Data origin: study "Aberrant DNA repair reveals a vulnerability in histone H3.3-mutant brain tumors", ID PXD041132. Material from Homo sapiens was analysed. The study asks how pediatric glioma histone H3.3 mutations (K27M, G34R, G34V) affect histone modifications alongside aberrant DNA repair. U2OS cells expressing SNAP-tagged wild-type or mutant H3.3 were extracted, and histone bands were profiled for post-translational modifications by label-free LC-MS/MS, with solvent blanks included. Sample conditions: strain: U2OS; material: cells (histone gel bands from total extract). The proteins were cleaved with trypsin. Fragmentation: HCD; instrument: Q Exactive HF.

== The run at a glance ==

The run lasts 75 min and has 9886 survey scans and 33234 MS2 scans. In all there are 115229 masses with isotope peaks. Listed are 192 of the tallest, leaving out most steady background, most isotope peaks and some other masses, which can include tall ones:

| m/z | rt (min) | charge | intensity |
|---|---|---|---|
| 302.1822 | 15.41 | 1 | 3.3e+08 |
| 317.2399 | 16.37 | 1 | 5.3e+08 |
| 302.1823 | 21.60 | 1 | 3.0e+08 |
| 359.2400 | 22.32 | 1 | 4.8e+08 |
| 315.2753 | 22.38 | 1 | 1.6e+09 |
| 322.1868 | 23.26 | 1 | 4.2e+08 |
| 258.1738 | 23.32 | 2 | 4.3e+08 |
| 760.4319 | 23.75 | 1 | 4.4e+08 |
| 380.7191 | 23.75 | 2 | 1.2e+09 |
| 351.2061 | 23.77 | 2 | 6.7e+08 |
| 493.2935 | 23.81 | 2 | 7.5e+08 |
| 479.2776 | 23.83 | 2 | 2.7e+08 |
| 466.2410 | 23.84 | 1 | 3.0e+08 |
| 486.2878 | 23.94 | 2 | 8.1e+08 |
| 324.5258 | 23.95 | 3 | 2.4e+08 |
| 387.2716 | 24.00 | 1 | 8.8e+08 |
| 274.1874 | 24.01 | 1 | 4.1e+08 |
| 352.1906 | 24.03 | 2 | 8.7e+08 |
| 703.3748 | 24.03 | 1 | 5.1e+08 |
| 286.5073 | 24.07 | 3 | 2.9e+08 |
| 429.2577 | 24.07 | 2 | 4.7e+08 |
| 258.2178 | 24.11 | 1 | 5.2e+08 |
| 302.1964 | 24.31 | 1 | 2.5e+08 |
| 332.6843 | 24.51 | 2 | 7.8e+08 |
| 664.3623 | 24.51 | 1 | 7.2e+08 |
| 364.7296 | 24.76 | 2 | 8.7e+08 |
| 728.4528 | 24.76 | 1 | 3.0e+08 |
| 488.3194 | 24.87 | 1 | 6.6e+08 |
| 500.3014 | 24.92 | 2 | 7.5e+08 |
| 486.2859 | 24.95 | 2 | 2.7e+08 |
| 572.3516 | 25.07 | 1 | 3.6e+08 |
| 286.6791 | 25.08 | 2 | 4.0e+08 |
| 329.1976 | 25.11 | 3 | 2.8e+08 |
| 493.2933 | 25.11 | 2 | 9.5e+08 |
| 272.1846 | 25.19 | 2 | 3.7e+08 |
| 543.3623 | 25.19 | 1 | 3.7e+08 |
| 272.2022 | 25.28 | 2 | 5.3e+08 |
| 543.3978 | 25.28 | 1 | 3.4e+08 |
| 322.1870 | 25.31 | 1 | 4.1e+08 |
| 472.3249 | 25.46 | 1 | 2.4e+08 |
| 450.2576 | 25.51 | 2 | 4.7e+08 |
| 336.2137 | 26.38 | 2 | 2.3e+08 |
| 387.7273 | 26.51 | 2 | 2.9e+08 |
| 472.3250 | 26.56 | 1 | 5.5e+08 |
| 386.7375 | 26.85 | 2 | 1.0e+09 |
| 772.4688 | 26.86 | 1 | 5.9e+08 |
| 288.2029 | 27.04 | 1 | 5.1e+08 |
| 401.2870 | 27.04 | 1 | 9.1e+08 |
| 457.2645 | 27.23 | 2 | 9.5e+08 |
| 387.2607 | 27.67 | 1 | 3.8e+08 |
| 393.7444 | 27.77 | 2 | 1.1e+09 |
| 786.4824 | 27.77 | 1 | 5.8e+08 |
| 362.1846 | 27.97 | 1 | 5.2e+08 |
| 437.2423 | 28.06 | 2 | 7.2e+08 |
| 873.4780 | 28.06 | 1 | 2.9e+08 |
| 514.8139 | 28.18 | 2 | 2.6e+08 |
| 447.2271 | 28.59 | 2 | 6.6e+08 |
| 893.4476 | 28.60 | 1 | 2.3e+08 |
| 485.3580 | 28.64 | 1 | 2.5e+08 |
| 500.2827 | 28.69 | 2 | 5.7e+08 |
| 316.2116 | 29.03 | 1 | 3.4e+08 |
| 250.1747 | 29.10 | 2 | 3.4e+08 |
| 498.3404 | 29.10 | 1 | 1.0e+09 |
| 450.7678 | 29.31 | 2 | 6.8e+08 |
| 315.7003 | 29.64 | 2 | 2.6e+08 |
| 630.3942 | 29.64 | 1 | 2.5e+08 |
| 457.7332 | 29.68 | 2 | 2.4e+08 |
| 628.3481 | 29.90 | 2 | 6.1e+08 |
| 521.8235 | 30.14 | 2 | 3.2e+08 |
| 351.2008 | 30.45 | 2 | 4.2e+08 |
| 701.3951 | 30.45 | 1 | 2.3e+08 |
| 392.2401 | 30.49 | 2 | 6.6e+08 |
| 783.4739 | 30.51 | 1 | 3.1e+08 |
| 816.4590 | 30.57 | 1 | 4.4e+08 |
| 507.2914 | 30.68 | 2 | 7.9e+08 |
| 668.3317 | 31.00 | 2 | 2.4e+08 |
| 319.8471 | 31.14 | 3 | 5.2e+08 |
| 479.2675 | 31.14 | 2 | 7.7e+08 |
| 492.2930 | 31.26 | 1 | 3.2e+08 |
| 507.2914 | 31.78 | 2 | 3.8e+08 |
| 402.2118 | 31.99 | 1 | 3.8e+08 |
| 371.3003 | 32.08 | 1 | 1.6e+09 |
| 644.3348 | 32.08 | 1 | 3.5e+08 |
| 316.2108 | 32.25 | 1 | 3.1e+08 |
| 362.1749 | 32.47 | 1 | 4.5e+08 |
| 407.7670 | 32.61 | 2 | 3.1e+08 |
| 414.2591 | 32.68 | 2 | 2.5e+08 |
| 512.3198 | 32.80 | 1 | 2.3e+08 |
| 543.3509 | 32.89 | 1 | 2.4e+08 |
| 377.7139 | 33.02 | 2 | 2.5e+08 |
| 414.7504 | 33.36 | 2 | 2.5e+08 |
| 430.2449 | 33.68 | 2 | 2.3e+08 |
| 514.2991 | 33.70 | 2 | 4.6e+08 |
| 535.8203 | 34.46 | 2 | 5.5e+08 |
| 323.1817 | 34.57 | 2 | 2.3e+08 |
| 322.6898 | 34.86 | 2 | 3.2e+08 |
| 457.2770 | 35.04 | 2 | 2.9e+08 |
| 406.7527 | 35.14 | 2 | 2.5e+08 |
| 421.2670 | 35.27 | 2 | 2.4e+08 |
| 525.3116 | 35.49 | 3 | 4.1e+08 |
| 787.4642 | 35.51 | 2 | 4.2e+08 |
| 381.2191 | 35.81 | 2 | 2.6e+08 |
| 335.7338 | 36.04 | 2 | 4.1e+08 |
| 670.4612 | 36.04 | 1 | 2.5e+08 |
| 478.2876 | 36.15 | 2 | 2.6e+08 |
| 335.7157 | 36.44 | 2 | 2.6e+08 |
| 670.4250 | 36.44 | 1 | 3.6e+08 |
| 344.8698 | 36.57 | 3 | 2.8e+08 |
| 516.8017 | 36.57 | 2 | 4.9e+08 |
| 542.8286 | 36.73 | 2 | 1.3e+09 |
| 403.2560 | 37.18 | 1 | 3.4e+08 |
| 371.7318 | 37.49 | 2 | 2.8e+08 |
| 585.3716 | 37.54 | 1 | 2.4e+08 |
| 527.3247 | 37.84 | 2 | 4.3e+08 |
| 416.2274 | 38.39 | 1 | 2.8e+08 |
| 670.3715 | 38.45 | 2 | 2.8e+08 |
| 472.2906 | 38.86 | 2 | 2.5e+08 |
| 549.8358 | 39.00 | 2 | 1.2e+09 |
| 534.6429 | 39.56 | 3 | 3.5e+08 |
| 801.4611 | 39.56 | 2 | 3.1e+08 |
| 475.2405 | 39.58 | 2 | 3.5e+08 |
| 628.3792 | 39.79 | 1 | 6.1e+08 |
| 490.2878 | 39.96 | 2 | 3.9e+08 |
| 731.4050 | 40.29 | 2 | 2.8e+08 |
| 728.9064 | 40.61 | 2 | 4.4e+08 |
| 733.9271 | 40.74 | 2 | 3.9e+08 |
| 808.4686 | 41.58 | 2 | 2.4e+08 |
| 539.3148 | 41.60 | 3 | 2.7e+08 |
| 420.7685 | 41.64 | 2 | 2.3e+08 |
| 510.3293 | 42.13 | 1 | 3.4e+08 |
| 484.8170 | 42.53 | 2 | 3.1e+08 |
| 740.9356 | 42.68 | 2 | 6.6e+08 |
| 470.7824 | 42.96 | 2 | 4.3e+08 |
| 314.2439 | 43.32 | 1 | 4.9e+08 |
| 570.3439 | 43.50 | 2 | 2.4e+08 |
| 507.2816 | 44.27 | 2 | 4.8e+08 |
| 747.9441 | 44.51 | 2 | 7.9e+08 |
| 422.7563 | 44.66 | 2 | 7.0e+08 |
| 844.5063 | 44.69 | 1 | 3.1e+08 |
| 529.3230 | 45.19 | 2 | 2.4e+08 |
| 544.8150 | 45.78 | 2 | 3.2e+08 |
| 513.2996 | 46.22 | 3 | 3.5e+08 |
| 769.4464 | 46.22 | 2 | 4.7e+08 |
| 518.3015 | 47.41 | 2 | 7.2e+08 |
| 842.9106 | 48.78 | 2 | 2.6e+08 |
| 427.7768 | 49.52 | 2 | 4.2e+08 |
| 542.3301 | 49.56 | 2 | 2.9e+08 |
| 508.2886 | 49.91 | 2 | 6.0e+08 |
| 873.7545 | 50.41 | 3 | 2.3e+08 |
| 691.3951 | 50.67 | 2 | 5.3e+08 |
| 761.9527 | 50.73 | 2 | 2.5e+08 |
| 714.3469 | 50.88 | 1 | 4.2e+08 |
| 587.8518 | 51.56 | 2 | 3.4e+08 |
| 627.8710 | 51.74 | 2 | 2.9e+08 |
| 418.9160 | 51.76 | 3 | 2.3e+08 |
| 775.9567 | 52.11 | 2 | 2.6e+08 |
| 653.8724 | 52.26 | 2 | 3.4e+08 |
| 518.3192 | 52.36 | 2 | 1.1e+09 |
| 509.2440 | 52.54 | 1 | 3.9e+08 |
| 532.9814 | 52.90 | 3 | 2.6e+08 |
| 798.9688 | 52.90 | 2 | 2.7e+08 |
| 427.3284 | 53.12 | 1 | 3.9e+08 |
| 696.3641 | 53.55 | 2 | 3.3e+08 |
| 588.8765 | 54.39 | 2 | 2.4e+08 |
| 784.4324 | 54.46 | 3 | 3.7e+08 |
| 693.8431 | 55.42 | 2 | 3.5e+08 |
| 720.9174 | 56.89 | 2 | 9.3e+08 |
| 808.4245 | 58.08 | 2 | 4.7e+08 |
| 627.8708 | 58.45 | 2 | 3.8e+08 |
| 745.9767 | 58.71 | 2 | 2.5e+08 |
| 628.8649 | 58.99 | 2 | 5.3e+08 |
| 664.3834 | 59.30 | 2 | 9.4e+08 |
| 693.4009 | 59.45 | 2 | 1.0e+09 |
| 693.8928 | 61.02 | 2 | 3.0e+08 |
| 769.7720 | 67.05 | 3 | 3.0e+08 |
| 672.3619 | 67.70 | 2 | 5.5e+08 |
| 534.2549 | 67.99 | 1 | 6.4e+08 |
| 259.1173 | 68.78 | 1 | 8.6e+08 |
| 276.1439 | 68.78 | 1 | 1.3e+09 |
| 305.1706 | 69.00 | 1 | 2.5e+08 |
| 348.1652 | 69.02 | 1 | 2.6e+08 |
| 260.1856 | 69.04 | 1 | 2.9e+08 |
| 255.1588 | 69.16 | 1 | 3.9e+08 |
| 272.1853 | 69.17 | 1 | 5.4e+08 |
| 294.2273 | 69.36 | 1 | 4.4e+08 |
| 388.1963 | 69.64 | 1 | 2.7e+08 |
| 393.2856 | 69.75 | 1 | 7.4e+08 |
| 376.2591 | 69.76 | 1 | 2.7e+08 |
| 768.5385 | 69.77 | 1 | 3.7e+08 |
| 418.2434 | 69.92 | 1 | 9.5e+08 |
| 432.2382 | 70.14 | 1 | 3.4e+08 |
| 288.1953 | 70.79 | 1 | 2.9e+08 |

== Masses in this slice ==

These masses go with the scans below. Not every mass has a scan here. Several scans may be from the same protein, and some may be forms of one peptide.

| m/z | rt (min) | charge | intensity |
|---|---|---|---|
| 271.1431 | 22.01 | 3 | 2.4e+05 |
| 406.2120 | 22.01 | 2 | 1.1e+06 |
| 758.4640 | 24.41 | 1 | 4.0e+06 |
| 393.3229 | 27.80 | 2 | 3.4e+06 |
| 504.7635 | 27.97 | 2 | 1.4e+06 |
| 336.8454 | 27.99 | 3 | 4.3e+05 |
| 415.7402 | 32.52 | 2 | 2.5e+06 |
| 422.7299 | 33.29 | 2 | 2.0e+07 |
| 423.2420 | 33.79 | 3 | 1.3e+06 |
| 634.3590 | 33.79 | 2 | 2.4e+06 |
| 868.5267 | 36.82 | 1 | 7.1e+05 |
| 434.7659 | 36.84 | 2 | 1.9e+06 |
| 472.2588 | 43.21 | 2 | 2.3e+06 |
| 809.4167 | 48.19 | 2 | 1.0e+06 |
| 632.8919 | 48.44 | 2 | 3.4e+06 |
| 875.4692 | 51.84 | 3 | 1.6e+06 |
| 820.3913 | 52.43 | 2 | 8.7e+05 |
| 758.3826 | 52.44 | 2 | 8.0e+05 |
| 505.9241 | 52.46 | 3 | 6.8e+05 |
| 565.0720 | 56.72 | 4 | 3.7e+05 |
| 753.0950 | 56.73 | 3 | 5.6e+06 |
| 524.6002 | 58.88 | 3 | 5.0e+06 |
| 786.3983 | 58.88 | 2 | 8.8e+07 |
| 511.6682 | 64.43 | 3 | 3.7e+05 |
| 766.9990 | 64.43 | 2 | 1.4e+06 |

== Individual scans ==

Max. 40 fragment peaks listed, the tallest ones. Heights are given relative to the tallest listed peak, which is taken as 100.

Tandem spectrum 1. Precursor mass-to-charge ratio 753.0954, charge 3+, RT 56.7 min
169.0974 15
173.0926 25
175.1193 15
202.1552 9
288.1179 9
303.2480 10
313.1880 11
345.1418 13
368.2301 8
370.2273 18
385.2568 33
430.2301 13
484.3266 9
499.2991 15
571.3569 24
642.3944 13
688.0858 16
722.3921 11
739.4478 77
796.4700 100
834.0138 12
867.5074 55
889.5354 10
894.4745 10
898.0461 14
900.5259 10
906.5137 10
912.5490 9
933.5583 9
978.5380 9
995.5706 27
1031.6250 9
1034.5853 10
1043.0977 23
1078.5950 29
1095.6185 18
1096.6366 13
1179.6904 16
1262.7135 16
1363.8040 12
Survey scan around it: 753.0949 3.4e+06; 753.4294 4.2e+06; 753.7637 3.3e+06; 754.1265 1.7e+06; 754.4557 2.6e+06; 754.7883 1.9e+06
Peptide matches:
1. TADGIVSHLK[+56.0262]K[+56.0262]QAGPASVPLR, probable
From: Protein disulfide-isomerase A3 (PDIA3, P30101)
Fragment assignments: int PA (169.0974), b2 (173.0926), y1 (175.1193), b3 (288.1179), y6-NH3²⁺ (313.1880), b4 (345.1418), y3-NH3 (368.2301), y7²⁺ (370.2273), y3 (385.2568), y4 (484.3266), y5 (571.3569), y6 (642.3944), y7 (739.4478), y8 (796.4700), y9 (867.5074), b9 (894.4745), y16²⁺ (900.5259), y10-NH3 (978.5380), y10 (995.5706), y19-NH3²⁺ (1034.5853), y19²⁺ (1043.0977), b10 (1078.5950), y11 (1179.6904), b11 (1262.7135), y12 (1363.8040)

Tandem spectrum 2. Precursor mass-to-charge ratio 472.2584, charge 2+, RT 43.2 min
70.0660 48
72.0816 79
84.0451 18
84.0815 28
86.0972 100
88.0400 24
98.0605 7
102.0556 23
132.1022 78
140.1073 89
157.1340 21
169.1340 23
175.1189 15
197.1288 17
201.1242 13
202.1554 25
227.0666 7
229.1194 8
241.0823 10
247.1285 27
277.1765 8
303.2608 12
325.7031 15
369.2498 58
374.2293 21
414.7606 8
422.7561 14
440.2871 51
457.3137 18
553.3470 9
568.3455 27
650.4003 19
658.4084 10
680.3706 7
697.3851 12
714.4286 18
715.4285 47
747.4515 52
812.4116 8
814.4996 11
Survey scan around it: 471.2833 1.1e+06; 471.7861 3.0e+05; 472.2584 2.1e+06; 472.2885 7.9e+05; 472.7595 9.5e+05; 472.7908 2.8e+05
Peptide matches:
1. K[+56.0262]K[+56.0262]AQEDL, likely
2. [+56.0262]-KK[+56.0262]AQEDL, unlikely
Positional isomers that this scan does not fully resolve.
From: Protein disulfide-isomerase A3 (PDIA3, P30101)
Fragment assignments (top candidate): immonium E-H2O (84.0451), immonium L/I (86.0972), immonium D (88.0400), immonium E (102.0556), y1 (132.1022), a1 (157.1340), y2-H2O (229.1194), y2 (247.1285), b2 (369.2498), b3 (440.2871), b4 (568.3455), b5 (697.3851), b6 (812.4116)

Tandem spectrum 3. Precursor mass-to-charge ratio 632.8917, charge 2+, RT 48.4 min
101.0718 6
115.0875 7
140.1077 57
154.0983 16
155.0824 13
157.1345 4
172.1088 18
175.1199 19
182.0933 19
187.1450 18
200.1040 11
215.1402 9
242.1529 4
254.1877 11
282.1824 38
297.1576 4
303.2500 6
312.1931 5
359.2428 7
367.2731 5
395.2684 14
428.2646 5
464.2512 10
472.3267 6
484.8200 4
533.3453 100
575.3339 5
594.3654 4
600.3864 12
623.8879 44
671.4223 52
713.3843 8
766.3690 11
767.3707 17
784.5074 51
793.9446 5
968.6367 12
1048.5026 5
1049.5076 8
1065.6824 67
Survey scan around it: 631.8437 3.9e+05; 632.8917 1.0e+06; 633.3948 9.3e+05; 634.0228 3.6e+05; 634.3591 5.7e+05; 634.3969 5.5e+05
Peptide matches:
1. QAPK[+56.0262]IAQIK[+56.0262]R, probable
From: Disks large-associated protein 4 (DLGAP4, Q9Y2H0)
Fragment assignments: a1 (101.0718), a2 (172.1088), y1 (175.1199), b2-H2O (182.0933), b2 (200.1040), int QI (242.1529), int PK[+56.0262]-CO (254.1877), int PK[+56.0262] (282.1824), b3 (297.1576), y2 (359.2428), int PK[+56.0262]I (395.2684), b4-NH3 (464.2512), y3 (472.3267), y7²⁺ (484.8200), y8²⁺ (533.3453), b5 (594.3654), y4 (600.3864), p-H2O²⁺ (623.8879), y5 (671.4223), y6 (784.5074), y7 (968.6367), y8 (1065.6824)

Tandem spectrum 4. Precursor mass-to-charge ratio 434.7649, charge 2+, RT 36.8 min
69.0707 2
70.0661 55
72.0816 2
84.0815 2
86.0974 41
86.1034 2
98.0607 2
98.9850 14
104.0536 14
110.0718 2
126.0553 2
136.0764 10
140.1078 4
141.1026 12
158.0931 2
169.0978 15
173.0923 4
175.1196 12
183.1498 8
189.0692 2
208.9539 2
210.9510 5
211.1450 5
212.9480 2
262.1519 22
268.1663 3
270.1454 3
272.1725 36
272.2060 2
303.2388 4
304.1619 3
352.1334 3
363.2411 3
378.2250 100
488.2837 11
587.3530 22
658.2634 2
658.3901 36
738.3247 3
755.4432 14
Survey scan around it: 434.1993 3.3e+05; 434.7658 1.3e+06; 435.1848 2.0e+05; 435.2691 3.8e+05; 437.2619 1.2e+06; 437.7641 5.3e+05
Peptide matches:
1. IPAVK[+56.0262]ER, probable
From: Heat shock protein 105 kDa (HSPH1, Q92598)
Fragment assignments: immonium P (70.0661), immonium V (72.0816), immonium L/I (86.0974), int PA-CO (141.1026), y1-NH3 (158.0931), int PA (169.0978), y1 (175.1196), a2 (183.1498), b2 (211.1450), int PAV (268.1663), y2 (304.1619), b4-H2O (363.2411), y6²⁺ (378.2250), y3 (488.2837), y4 (587.3530), y5 (658.3901), y6 (755.4432)

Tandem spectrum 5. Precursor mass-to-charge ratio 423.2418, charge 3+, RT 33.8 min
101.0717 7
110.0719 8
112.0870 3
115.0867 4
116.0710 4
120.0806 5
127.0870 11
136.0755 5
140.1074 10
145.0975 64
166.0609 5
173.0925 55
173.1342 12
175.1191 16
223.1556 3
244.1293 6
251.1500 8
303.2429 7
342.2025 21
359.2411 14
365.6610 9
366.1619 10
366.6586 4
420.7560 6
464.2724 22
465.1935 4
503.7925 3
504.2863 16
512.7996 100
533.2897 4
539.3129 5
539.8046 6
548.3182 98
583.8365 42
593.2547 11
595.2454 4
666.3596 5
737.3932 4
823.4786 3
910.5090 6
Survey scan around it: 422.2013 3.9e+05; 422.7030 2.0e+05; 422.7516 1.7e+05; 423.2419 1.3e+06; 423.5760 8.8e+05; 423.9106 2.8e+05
Peptide matches:
1. TAAPSVRPEK[+56.0262]R, probable
From: Ribosome biogenesis protein BOP1 (BOP1, Q14137)
Fragment assignments: immonium R-NH3 (112.0870), a2 (145.0975), b2 (173.0925), y1 (175.1191), b3 (244.1293), y8³⁺ (342.2025), y2 (359.2411), y6²⁺ (420.7560), y7²⁺ (464.2724), y8-H2O²⁺ (503.7925), y8-NH3²⁺ (504.2863), y8²⁺ (512.7996), y9-H2O²⁺ (539.3129), y9-NH3²⁺ (539.8046), y9²⁺ (548.3182), y10²⁺ (583.8365), b7-NH3 (666.3596), y6-NH3 (823.4786), y7-NH3 (910.5090)

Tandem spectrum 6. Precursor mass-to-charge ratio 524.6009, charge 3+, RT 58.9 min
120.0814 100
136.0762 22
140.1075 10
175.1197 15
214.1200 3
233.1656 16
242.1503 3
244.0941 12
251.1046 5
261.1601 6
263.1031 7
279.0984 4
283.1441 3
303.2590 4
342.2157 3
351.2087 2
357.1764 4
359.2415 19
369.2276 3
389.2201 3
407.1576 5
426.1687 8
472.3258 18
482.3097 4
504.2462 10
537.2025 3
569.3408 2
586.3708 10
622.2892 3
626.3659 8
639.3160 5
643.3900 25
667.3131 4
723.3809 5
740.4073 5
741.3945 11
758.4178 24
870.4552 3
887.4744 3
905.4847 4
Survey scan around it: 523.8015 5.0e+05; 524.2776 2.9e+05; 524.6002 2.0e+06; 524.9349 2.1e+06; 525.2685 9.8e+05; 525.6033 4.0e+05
Peptide matches:
1. FLQDYFDGNLK[+56.0262]R, probable
From: Protein disulfide-isomerase A3 (PDIA3, P30101)
Fragment assignments: immonium F (120.0814), immonium Y (136.0762), y1 (175.1197), a2 (233.1656), int LQ (242.1503), int QD (244.0941), int DY-CO (251.1046), b2 (261.1601), int FD (263.1031), int DY (279.0984), y2-NH3 (342.2157), int LQD (357.1764), y2 (359.2415), b3 (389.2201), int QDY (407.1576), int DYF (426.1687), y3 (472.3258), b4 (504.2462), y4-NH3 (569.3408), y4 (586.3708), y5-NH3 (626.3659), a5 (639.3160), y5 (643.3900), b5 (667.3131), y6-H2O (740.4073), y6-NH3 (741.3945), y6 (758.4178), y7-H2O (887.4744), y7 (905.4847)

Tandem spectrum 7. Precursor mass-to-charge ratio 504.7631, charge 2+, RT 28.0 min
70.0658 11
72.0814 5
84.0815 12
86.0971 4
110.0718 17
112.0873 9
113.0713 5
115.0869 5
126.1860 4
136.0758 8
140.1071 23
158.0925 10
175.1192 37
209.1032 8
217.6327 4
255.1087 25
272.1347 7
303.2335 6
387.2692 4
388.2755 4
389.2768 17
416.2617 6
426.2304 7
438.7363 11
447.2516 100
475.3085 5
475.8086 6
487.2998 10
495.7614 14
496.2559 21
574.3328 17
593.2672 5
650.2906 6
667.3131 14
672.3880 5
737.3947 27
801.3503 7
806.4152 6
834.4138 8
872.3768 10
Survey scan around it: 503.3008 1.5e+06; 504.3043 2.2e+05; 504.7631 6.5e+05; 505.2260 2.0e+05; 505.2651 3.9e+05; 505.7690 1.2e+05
Peptide matches:
1. DRYSAGK[+56.0262]R, probable
From: Probable ATP-dependent RNA helicase DDX5 (DDX5, P17844)
Fragment assignments: immonium R-NH3 (112.0873), immonium Y (136.0758), y1-NH3 (158.0925), y1 (175.1192), b2-NH3 (255.1087), b2 (272.1347), y3 (416.2617), y7-NH3²⁺ (438.7363), y7²⁺ (447.2516), y4 (487.2998), p-H2O²⁺ (495.7614), p-NH3²⁺ (496.2559), y5 (574.3328), b5 (593.2672), b6 (650.2906), y6 (737.3947), a7 (806.4152), b7 (834.4138)

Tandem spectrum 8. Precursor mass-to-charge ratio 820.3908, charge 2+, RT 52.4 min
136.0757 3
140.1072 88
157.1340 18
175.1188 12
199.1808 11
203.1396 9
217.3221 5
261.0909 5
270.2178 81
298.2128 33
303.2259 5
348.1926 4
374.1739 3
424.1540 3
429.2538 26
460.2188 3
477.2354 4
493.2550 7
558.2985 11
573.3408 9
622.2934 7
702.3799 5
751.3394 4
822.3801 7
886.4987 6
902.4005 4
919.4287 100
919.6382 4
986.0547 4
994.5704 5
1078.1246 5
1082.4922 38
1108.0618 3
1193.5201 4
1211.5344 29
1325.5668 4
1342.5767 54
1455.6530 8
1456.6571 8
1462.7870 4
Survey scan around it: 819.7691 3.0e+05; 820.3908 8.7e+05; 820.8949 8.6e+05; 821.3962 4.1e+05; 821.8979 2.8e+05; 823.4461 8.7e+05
Peptide matches:
1. K[+56.0262]LMEYPAEENGFR, probable
From: Autophagy protein 5 (ATG5, Q9H1Y0)
Fragment assignments: immonium Y (136.0757), a1 (157.1340), y1 (175.1188), int ME (261.0909), a2 (270.2178), b2 (298.2128), int LME (374.1739), int MEY (424.1540), b3 (429.2538), y8²⁺ (460.2188), y4 (493.2550), b4 (558.2985), y5 (622.2934), y6 (751.3394), y7 (822.3801), y8-NH3 (902.4005), y8 (919.4287), y9 (1082.4922), y10-H2O (1193.5201), y10 (1211.5344), y11 (1342.5767), y12 (1455.6530), y12 iso1 (1456.6571)

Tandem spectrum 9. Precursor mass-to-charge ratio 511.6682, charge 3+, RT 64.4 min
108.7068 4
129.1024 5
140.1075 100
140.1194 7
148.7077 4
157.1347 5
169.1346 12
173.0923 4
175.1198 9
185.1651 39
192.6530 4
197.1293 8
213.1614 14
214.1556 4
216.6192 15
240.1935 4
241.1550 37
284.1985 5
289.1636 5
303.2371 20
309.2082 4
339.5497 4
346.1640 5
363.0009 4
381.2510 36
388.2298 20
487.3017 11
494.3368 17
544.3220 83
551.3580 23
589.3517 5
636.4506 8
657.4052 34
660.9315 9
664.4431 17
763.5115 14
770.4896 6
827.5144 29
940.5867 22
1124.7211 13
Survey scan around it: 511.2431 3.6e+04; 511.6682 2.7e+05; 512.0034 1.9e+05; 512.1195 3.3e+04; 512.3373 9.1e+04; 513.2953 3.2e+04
Peptide matches:
1. VIPVK[+56.0262]LGIIGVVNR, probable
From: Dynamin-1-like protein (DNM1L, O00429)
Fragment assignments: int PV-CO (169.1346), y1 (175.1198), a2 (185.1651), int PV (197.1293), b2 (213.1614), int VK[+56.0262] (284.1985), y2 (289.1636), int PVK[+56.0262] (381.2510), y3 (388.2298), y4 (487.3017), int IPVK[+56.0262] (494.3368), y5 (544.3220), int PVK[+56.0262]LG (551.3580), y6 (657.4052), y12²⁺ (660.9315), int PVK[+56.0262]LGI (664.4431), b7 (763.5115), y7 (770.4896), y8 (827.5144), y10 (1124.7211)

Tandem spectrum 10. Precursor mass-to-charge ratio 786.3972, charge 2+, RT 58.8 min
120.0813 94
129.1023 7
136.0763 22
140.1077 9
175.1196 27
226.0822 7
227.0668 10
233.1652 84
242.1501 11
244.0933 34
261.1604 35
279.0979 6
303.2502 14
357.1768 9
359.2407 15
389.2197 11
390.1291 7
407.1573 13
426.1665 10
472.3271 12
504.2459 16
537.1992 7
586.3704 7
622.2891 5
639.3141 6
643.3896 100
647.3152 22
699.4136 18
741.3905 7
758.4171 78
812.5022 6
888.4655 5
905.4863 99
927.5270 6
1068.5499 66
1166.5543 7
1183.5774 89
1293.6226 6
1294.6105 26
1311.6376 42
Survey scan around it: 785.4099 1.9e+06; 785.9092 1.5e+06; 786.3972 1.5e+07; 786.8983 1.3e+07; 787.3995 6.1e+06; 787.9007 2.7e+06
The same neutral mass as scan 6, at another charge and at about the same time. Recurring here: that scan's b4, y1, y2, y3, y4, y5, y6 and y7.
Peptide matches:
1. FLQDYFDGNLK[+56.0262]R, probable
From: Protein disulfide-isomerase A3 (PDIA3, P30101)
Fragment assignments: immonium F (120.0813), immonium Y (136.0763), y1 (175.1196), a2 (233.1652), int LQ (242.1501), int QD (244.0933), b2 (261.1604), int DY (279.0979), int LQD (357.1768), y2 (359.2407), b3 (389.2197), int QDY (407.1573), int DYF (426.1665), y3 (472.3271), b4 (504.2459), y4 (586.3704), y5 (643.3896), y10-H2O²⁺ (647.3152), y6-NH3 (741.3905), y6 (758.4171), y7-NH3 (888.4655), y7 (905.4863), y8 (1068.5499), y9-NH3 (1166.5543), y9 (1183.5774), y10-H2O (1293.6226), y10-NH3 (1294.6105), y10 (1311.6376)

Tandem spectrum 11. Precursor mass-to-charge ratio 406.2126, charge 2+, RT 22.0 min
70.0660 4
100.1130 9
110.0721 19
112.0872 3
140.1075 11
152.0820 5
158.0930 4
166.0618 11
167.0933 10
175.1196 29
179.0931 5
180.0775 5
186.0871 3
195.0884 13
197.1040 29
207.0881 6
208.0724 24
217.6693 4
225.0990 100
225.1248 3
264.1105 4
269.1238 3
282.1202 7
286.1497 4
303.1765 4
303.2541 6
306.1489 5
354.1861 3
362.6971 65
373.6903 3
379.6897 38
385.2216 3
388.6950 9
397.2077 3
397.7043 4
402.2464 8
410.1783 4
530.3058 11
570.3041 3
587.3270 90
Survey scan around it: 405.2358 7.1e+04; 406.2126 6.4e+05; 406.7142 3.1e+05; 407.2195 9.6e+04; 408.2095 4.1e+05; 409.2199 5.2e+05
Peptide matches:
1. SHGQVQR, confident
From: Ribosome biogenesis protein BOP1 (BOP1, Q14137)
Fragment assignments: immonium H (110.0721), immonium R-NH3 (112.0872), y1-NH3 (158.0930), int HG-CO (167.0933), y1 (175.1196), int GQ (186.0871), int HG (195.0884), a2 (197.1040), b2-H2O (207.0881), b2 (225.0990), b3-H2O (264.1105), b3 (282.1202), y2-NH3 (286.1497), y2 (303.1765), y6-NH3²⁺ (354.1861), y6²⁺ (362.6971), y3-NH3 (385.2216), p-H2O²⁺ (397.2077), y3 (402.2464), b4 (410.1783), y4 (530.3058), y5-NH3 (570.3041), y5 (587.3270)

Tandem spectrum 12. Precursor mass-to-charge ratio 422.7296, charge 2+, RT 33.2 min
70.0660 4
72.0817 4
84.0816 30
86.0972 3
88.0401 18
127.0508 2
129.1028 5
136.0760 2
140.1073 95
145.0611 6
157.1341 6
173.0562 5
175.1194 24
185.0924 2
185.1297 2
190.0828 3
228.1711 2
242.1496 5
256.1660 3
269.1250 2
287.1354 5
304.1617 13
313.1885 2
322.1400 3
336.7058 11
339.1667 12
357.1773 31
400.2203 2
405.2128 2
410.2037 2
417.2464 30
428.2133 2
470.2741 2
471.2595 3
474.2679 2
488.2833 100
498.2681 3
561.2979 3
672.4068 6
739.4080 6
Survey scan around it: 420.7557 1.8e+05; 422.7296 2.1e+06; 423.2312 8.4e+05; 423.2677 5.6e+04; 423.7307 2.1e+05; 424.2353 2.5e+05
Peptide matches:
1. DGK[+56.0262]ALER, probable
From: Protein disulfide-isomerase A3 (PDIA3, P30101)
Fragment assignments: immonium L/I (86.0972), a1 (88.0401), a2 (145.0611), int AL-CO (157.1341), b2 (173.0562), y1 (175.1194), int AL (185.1297), int K[+56.0262]A-CO (228.1711), int GK[+56.0262] (242.1496), int K[+56.0262]A (256.1660), y2-NH3 (287.1354), y2 (304.1617), int GK[+56.0262]A (313.1885), y5²⁺ (336.7058), b3-H2O (339.1667), b3 (357.1773), y3-NH3 (400.2203), b4-H2O (410.2037), y3 (417.2464), b4 (428.2133), y4-H2O (470.2741), y4-NH3 (471.2595), y4 (488.2833), y5 (672.4068)

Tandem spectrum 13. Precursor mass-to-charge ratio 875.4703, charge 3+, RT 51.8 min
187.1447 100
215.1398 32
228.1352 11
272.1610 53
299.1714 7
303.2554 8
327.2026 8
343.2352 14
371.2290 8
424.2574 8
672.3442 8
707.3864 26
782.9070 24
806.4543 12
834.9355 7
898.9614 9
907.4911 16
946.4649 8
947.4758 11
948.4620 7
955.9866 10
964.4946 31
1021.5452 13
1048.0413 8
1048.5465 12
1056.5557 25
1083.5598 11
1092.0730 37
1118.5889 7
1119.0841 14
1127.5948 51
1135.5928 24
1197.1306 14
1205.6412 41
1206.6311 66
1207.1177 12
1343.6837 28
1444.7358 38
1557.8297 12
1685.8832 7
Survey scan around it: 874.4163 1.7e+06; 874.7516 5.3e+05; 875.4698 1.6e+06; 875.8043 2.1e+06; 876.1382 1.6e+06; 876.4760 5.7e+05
Peptide matches:
1. TIGVAAK[+56.0262]NQQITHANNTVSNFK[+56.0262]R, probable
From: Heat shock protein 105 kDa (HSPH1, Q92598)
Fragment assignments: a2 (187.1447), b2 (215.1398), int GVA (228.1352), b3 (272.1610), int K[+56.0262]N (299.1714), int AAK[+56.0262] (327.2026), a4 (343.2352), b4 (371.2290), b5-H2O (424.2574), y11²⁺ (672.3442), y5 (707.3864), y6 (806.4543), y14-NH3²⁺ (834.9355), y15-NH3²⁺ (898.9614), y7 (907.4911), y16-NH3²⁺ (955.9866), y16²⁺ (964.4946), y8 (1021.5452), y17-NH3²⁺ (1048.0413), y17-NH3²⁺ iso1 (1048.5465), y17²⁺ (1056.5557), y18-NH3²⁺ (1083.5598), y18²⁺ (1092.0730), y19-H2O²⁺ (1118.5889), y19-NH3²⁺ (1119.0841), y19²⁺ (1127.5948), y9 (1135.5928), y21-NH3²⁺ (1197.1306), y21²⁺ (1205.6412), y10 (1206.6311), y11 (1343.6837), y12 (1444.7358), y13 (1557.8297), y14 (1685.8832)

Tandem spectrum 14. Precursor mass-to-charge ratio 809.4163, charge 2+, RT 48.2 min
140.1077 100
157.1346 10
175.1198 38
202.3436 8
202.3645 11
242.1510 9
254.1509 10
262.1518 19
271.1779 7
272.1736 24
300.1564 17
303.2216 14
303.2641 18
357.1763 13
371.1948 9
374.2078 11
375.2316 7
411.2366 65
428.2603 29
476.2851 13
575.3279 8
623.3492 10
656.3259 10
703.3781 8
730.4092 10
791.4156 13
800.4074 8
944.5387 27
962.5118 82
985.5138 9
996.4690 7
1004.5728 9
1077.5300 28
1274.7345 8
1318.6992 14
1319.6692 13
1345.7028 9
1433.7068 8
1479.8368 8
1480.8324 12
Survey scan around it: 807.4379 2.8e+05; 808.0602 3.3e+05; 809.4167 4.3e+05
Peptide matches:
1. K[+56.0262]DGK[+56.0262]DPNQFTISR, likely
2. [+56.0262]-KDGK[+56.0262]DPNQFTISR, unlikely
Positional isomers that this scan does not fully resolve.
From: Homeobox protein TGIF1 (TGIF1, Q15583) (or a close relative)
Fragment assignments (top candidate): a1 (157.1346), y1 (175.1198), y2 (262.1518), b2 (300.1564), b3 (357.1763), y3 (375.2316), y4 (476.2851), y5 (623.3492), b5 (656.3259), p-H2O²⁺ (800.4074), y8 (962.5118), y9 (1077.5300), y11 (1318.6992), y12 (1433.7068)

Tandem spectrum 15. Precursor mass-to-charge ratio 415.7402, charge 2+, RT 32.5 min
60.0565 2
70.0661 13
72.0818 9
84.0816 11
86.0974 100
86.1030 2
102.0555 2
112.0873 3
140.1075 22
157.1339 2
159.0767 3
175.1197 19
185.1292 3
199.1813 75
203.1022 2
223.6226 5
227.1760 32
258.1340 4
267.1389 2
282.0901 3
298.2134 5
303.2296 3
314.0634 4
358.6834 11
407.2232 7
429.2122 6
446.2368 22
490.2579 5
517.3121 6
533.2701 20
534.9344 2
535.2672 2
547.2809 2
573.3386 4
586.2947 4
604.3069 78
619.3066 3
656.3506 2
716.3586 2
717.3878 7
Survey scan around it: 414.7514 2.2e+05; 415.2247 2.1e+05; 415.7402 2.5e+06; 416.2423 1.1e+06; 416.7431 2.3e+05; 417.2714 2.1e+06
Peptide matches:
1. LLASPSSR, confident
From: Condensin complex subunit 2 (NCAPH, Q15003)
Fragment assignments: immonium P (70.0661), immonium L/I (86.0974), immonium R-NH3 (112.0873), int LA-CO (157.1339), int AS (159.0767), y1 (175.1197), int LA (185.1292), a2 (199.1813), y4²⁺ (223.6226), b2 (227.1760), y5-H2O²⁺ (258.1340), y5²⁺ (267.1389), b3 (298.2134), y4-NH3 (429.2122), y4 (446.2368), y5 (533.2701), y6-H2O (586.2947), y6 (604.3069), y7 (717.3878)

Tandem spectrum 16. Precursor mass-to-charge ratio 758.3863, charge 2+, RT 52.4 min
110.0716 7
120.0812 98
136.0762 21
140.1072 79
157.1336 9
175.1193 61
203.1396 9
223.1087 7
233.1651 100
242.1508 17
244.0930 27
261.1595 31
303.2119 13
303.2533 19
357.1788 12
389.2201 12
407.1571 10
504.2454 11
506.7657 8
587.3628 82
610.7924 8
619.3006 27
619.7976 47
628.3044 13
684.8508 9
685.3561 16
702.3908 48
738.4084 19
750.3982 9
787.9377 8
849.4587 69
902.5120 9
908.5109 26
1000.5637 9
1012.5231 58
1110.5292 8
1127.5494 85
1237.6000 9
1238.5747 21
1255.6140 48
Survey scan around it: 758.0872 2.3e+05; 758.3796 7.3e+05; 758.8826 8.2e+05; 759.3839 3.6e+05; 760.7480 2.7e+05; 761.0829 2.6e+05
Against scan 10, the neutral mass is about 56.02 Da lighter. The peaks in common include that scan's b2, b3, b4 and y1. Shifted by that mass: that scan's y2 to 303.2119, y5 to 587.3628, y6 to 702.3908, y7 to 849.4587, y8 to 1012.5231.
Peptide matches:
1. FLQDYFDGNLKR, confident
From: Protein disulfide-isomerase A3 (PDIA3, P30101)
Fragment assignments: immonium F (120.0812), immonium Y (136.0762), y1 (175.1193), a2 (233.1651), int LQ (242.1508), int QD (244.0930), b2 (261.1595), y2 (303.2119), int LQD (357.1788), b3 (389.2201), int QDY (407.1571), b4 (504.2454), y8²⁺ (506.7657), y5 (587.3628), y10-H2O²⁺ (619.3006), y10-NH3²⁺ (619.7976), y10²⁺ (628.3044), y11²⁺ (684.8508), y6 (702.3908), y7 (849.4587), y8 (1012.5231), y9-NH3 (1110.5292), y9 (1127.5494), y10-H2O (1237.6000), y10-NH3 (1238.5747), y10 (1255.6140)

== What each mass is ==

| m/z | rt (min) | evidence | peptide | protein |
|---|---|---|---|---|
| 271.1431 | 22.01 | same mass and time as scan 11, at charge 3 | SHGQVQR | BOP1 |
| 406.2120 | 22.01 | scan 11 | SHGQVQR | BOP1 |
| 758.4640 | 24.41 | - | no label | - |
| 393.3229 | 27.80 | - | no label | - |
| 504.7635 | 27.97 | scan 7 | DRYSAGK[+56.0262]R | DDX5 |
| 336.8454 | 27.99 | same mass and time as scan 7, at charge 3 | DRYSAGK[+56.0262]R | DDX5 |
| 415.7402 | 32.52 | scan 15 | LLASPSSR | NCAPH |
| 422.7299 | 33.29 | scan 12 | DGK[+56.0262]ALER | PDIA3 |
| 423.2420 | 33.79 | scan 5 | TAAPSVRPEK[+56.0262]R | BOP1 |
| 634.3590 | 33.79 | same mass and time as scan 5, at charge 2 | TAAPSVRPEK[+56.0262]R | BOP1 |
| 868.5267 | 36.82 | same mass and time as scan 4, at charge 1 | IPAVK[+56.0262]ER | HSPH1 |
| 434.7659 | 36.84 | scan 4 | IPAVK[+56.0262]ER | HSPH1 |
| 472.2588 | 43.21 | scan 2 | K[+56.0262]K[+56.0262]AQEDL (site uncertain) | PDIA3 |
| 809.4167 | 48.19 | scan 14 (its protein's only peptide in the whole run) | K[+56.0262]DGK[+56.0262]DPNQFTISR (site uncertain) | TGIF1 (or a close relative) (rests on one peptide) |
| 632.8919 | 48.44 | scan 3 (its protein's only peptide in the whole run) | QAPK[+56.0262]IAQIK[+56.0262]R | DLGAP4 (rests on one peptide) |
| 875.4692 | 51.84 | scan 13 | TIGVAAK[+56.0262]NQQITHANNTVSNFK[+56.0262]R | HSPH1 |
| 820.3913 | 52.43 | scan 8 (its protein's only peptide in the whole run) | K[+56.0262]LMEYPAEENGFR | ATG5 (rests on one peptide) |
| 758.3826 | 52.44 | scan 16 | FLQDYFDGNLKR | PDIA3 |
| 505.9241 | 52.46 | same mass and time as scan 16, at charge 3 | FLQDYFDGNLKR | PDIA3 |
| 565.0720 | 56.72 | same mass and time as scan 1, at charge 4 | TADGIVSHLK[+56.0262]K[+56.0262]QAGPASVPLR | PDIA3 |
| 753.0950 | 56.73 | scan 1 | TADGIVSHLK[+56.0262]K[+56.0262]QAGPASVPLR | PDIA3 |
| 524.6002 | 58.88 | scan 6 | FLQDYFDGNLK[+56.0262]R | PDIA3 |
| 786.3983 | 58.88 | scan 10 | FLQDYFDGNLK[+56.0262]R | PDIA3 |
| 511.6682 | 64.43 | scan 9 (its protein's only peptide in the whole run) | VIPVK[+56.0262]LGIIGVVNR | DNM1L (rests on one peptide) |
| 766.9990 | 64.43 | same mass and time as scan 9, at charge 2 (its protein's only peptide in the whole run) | VIPVK[+56.0262]LGIIGVVNR | DNM1L (rests on one peptide) |

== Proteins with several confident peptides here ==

- Scans 1, 2, 6, 10, 12 and 16: 4 peptides of Protein disulfide-isomerase A3 (PDIA3, P30101). These scans cover residues 120-140, 345-363 and 499-505 of its 505 residues.
- Scans 4 and 13: 2 peptides of Heat shock protein 105 kDa (HSPH1, Q92598). These scans cover residues 47-69 and 347-353 of its 858 residues.
- Scans 5 and 11: 2 peptides of Ribosome biogenesis protein BOP1 (BOP1, Q14137). These scans cover residues 10-20 and 578-584 of its 746 residues.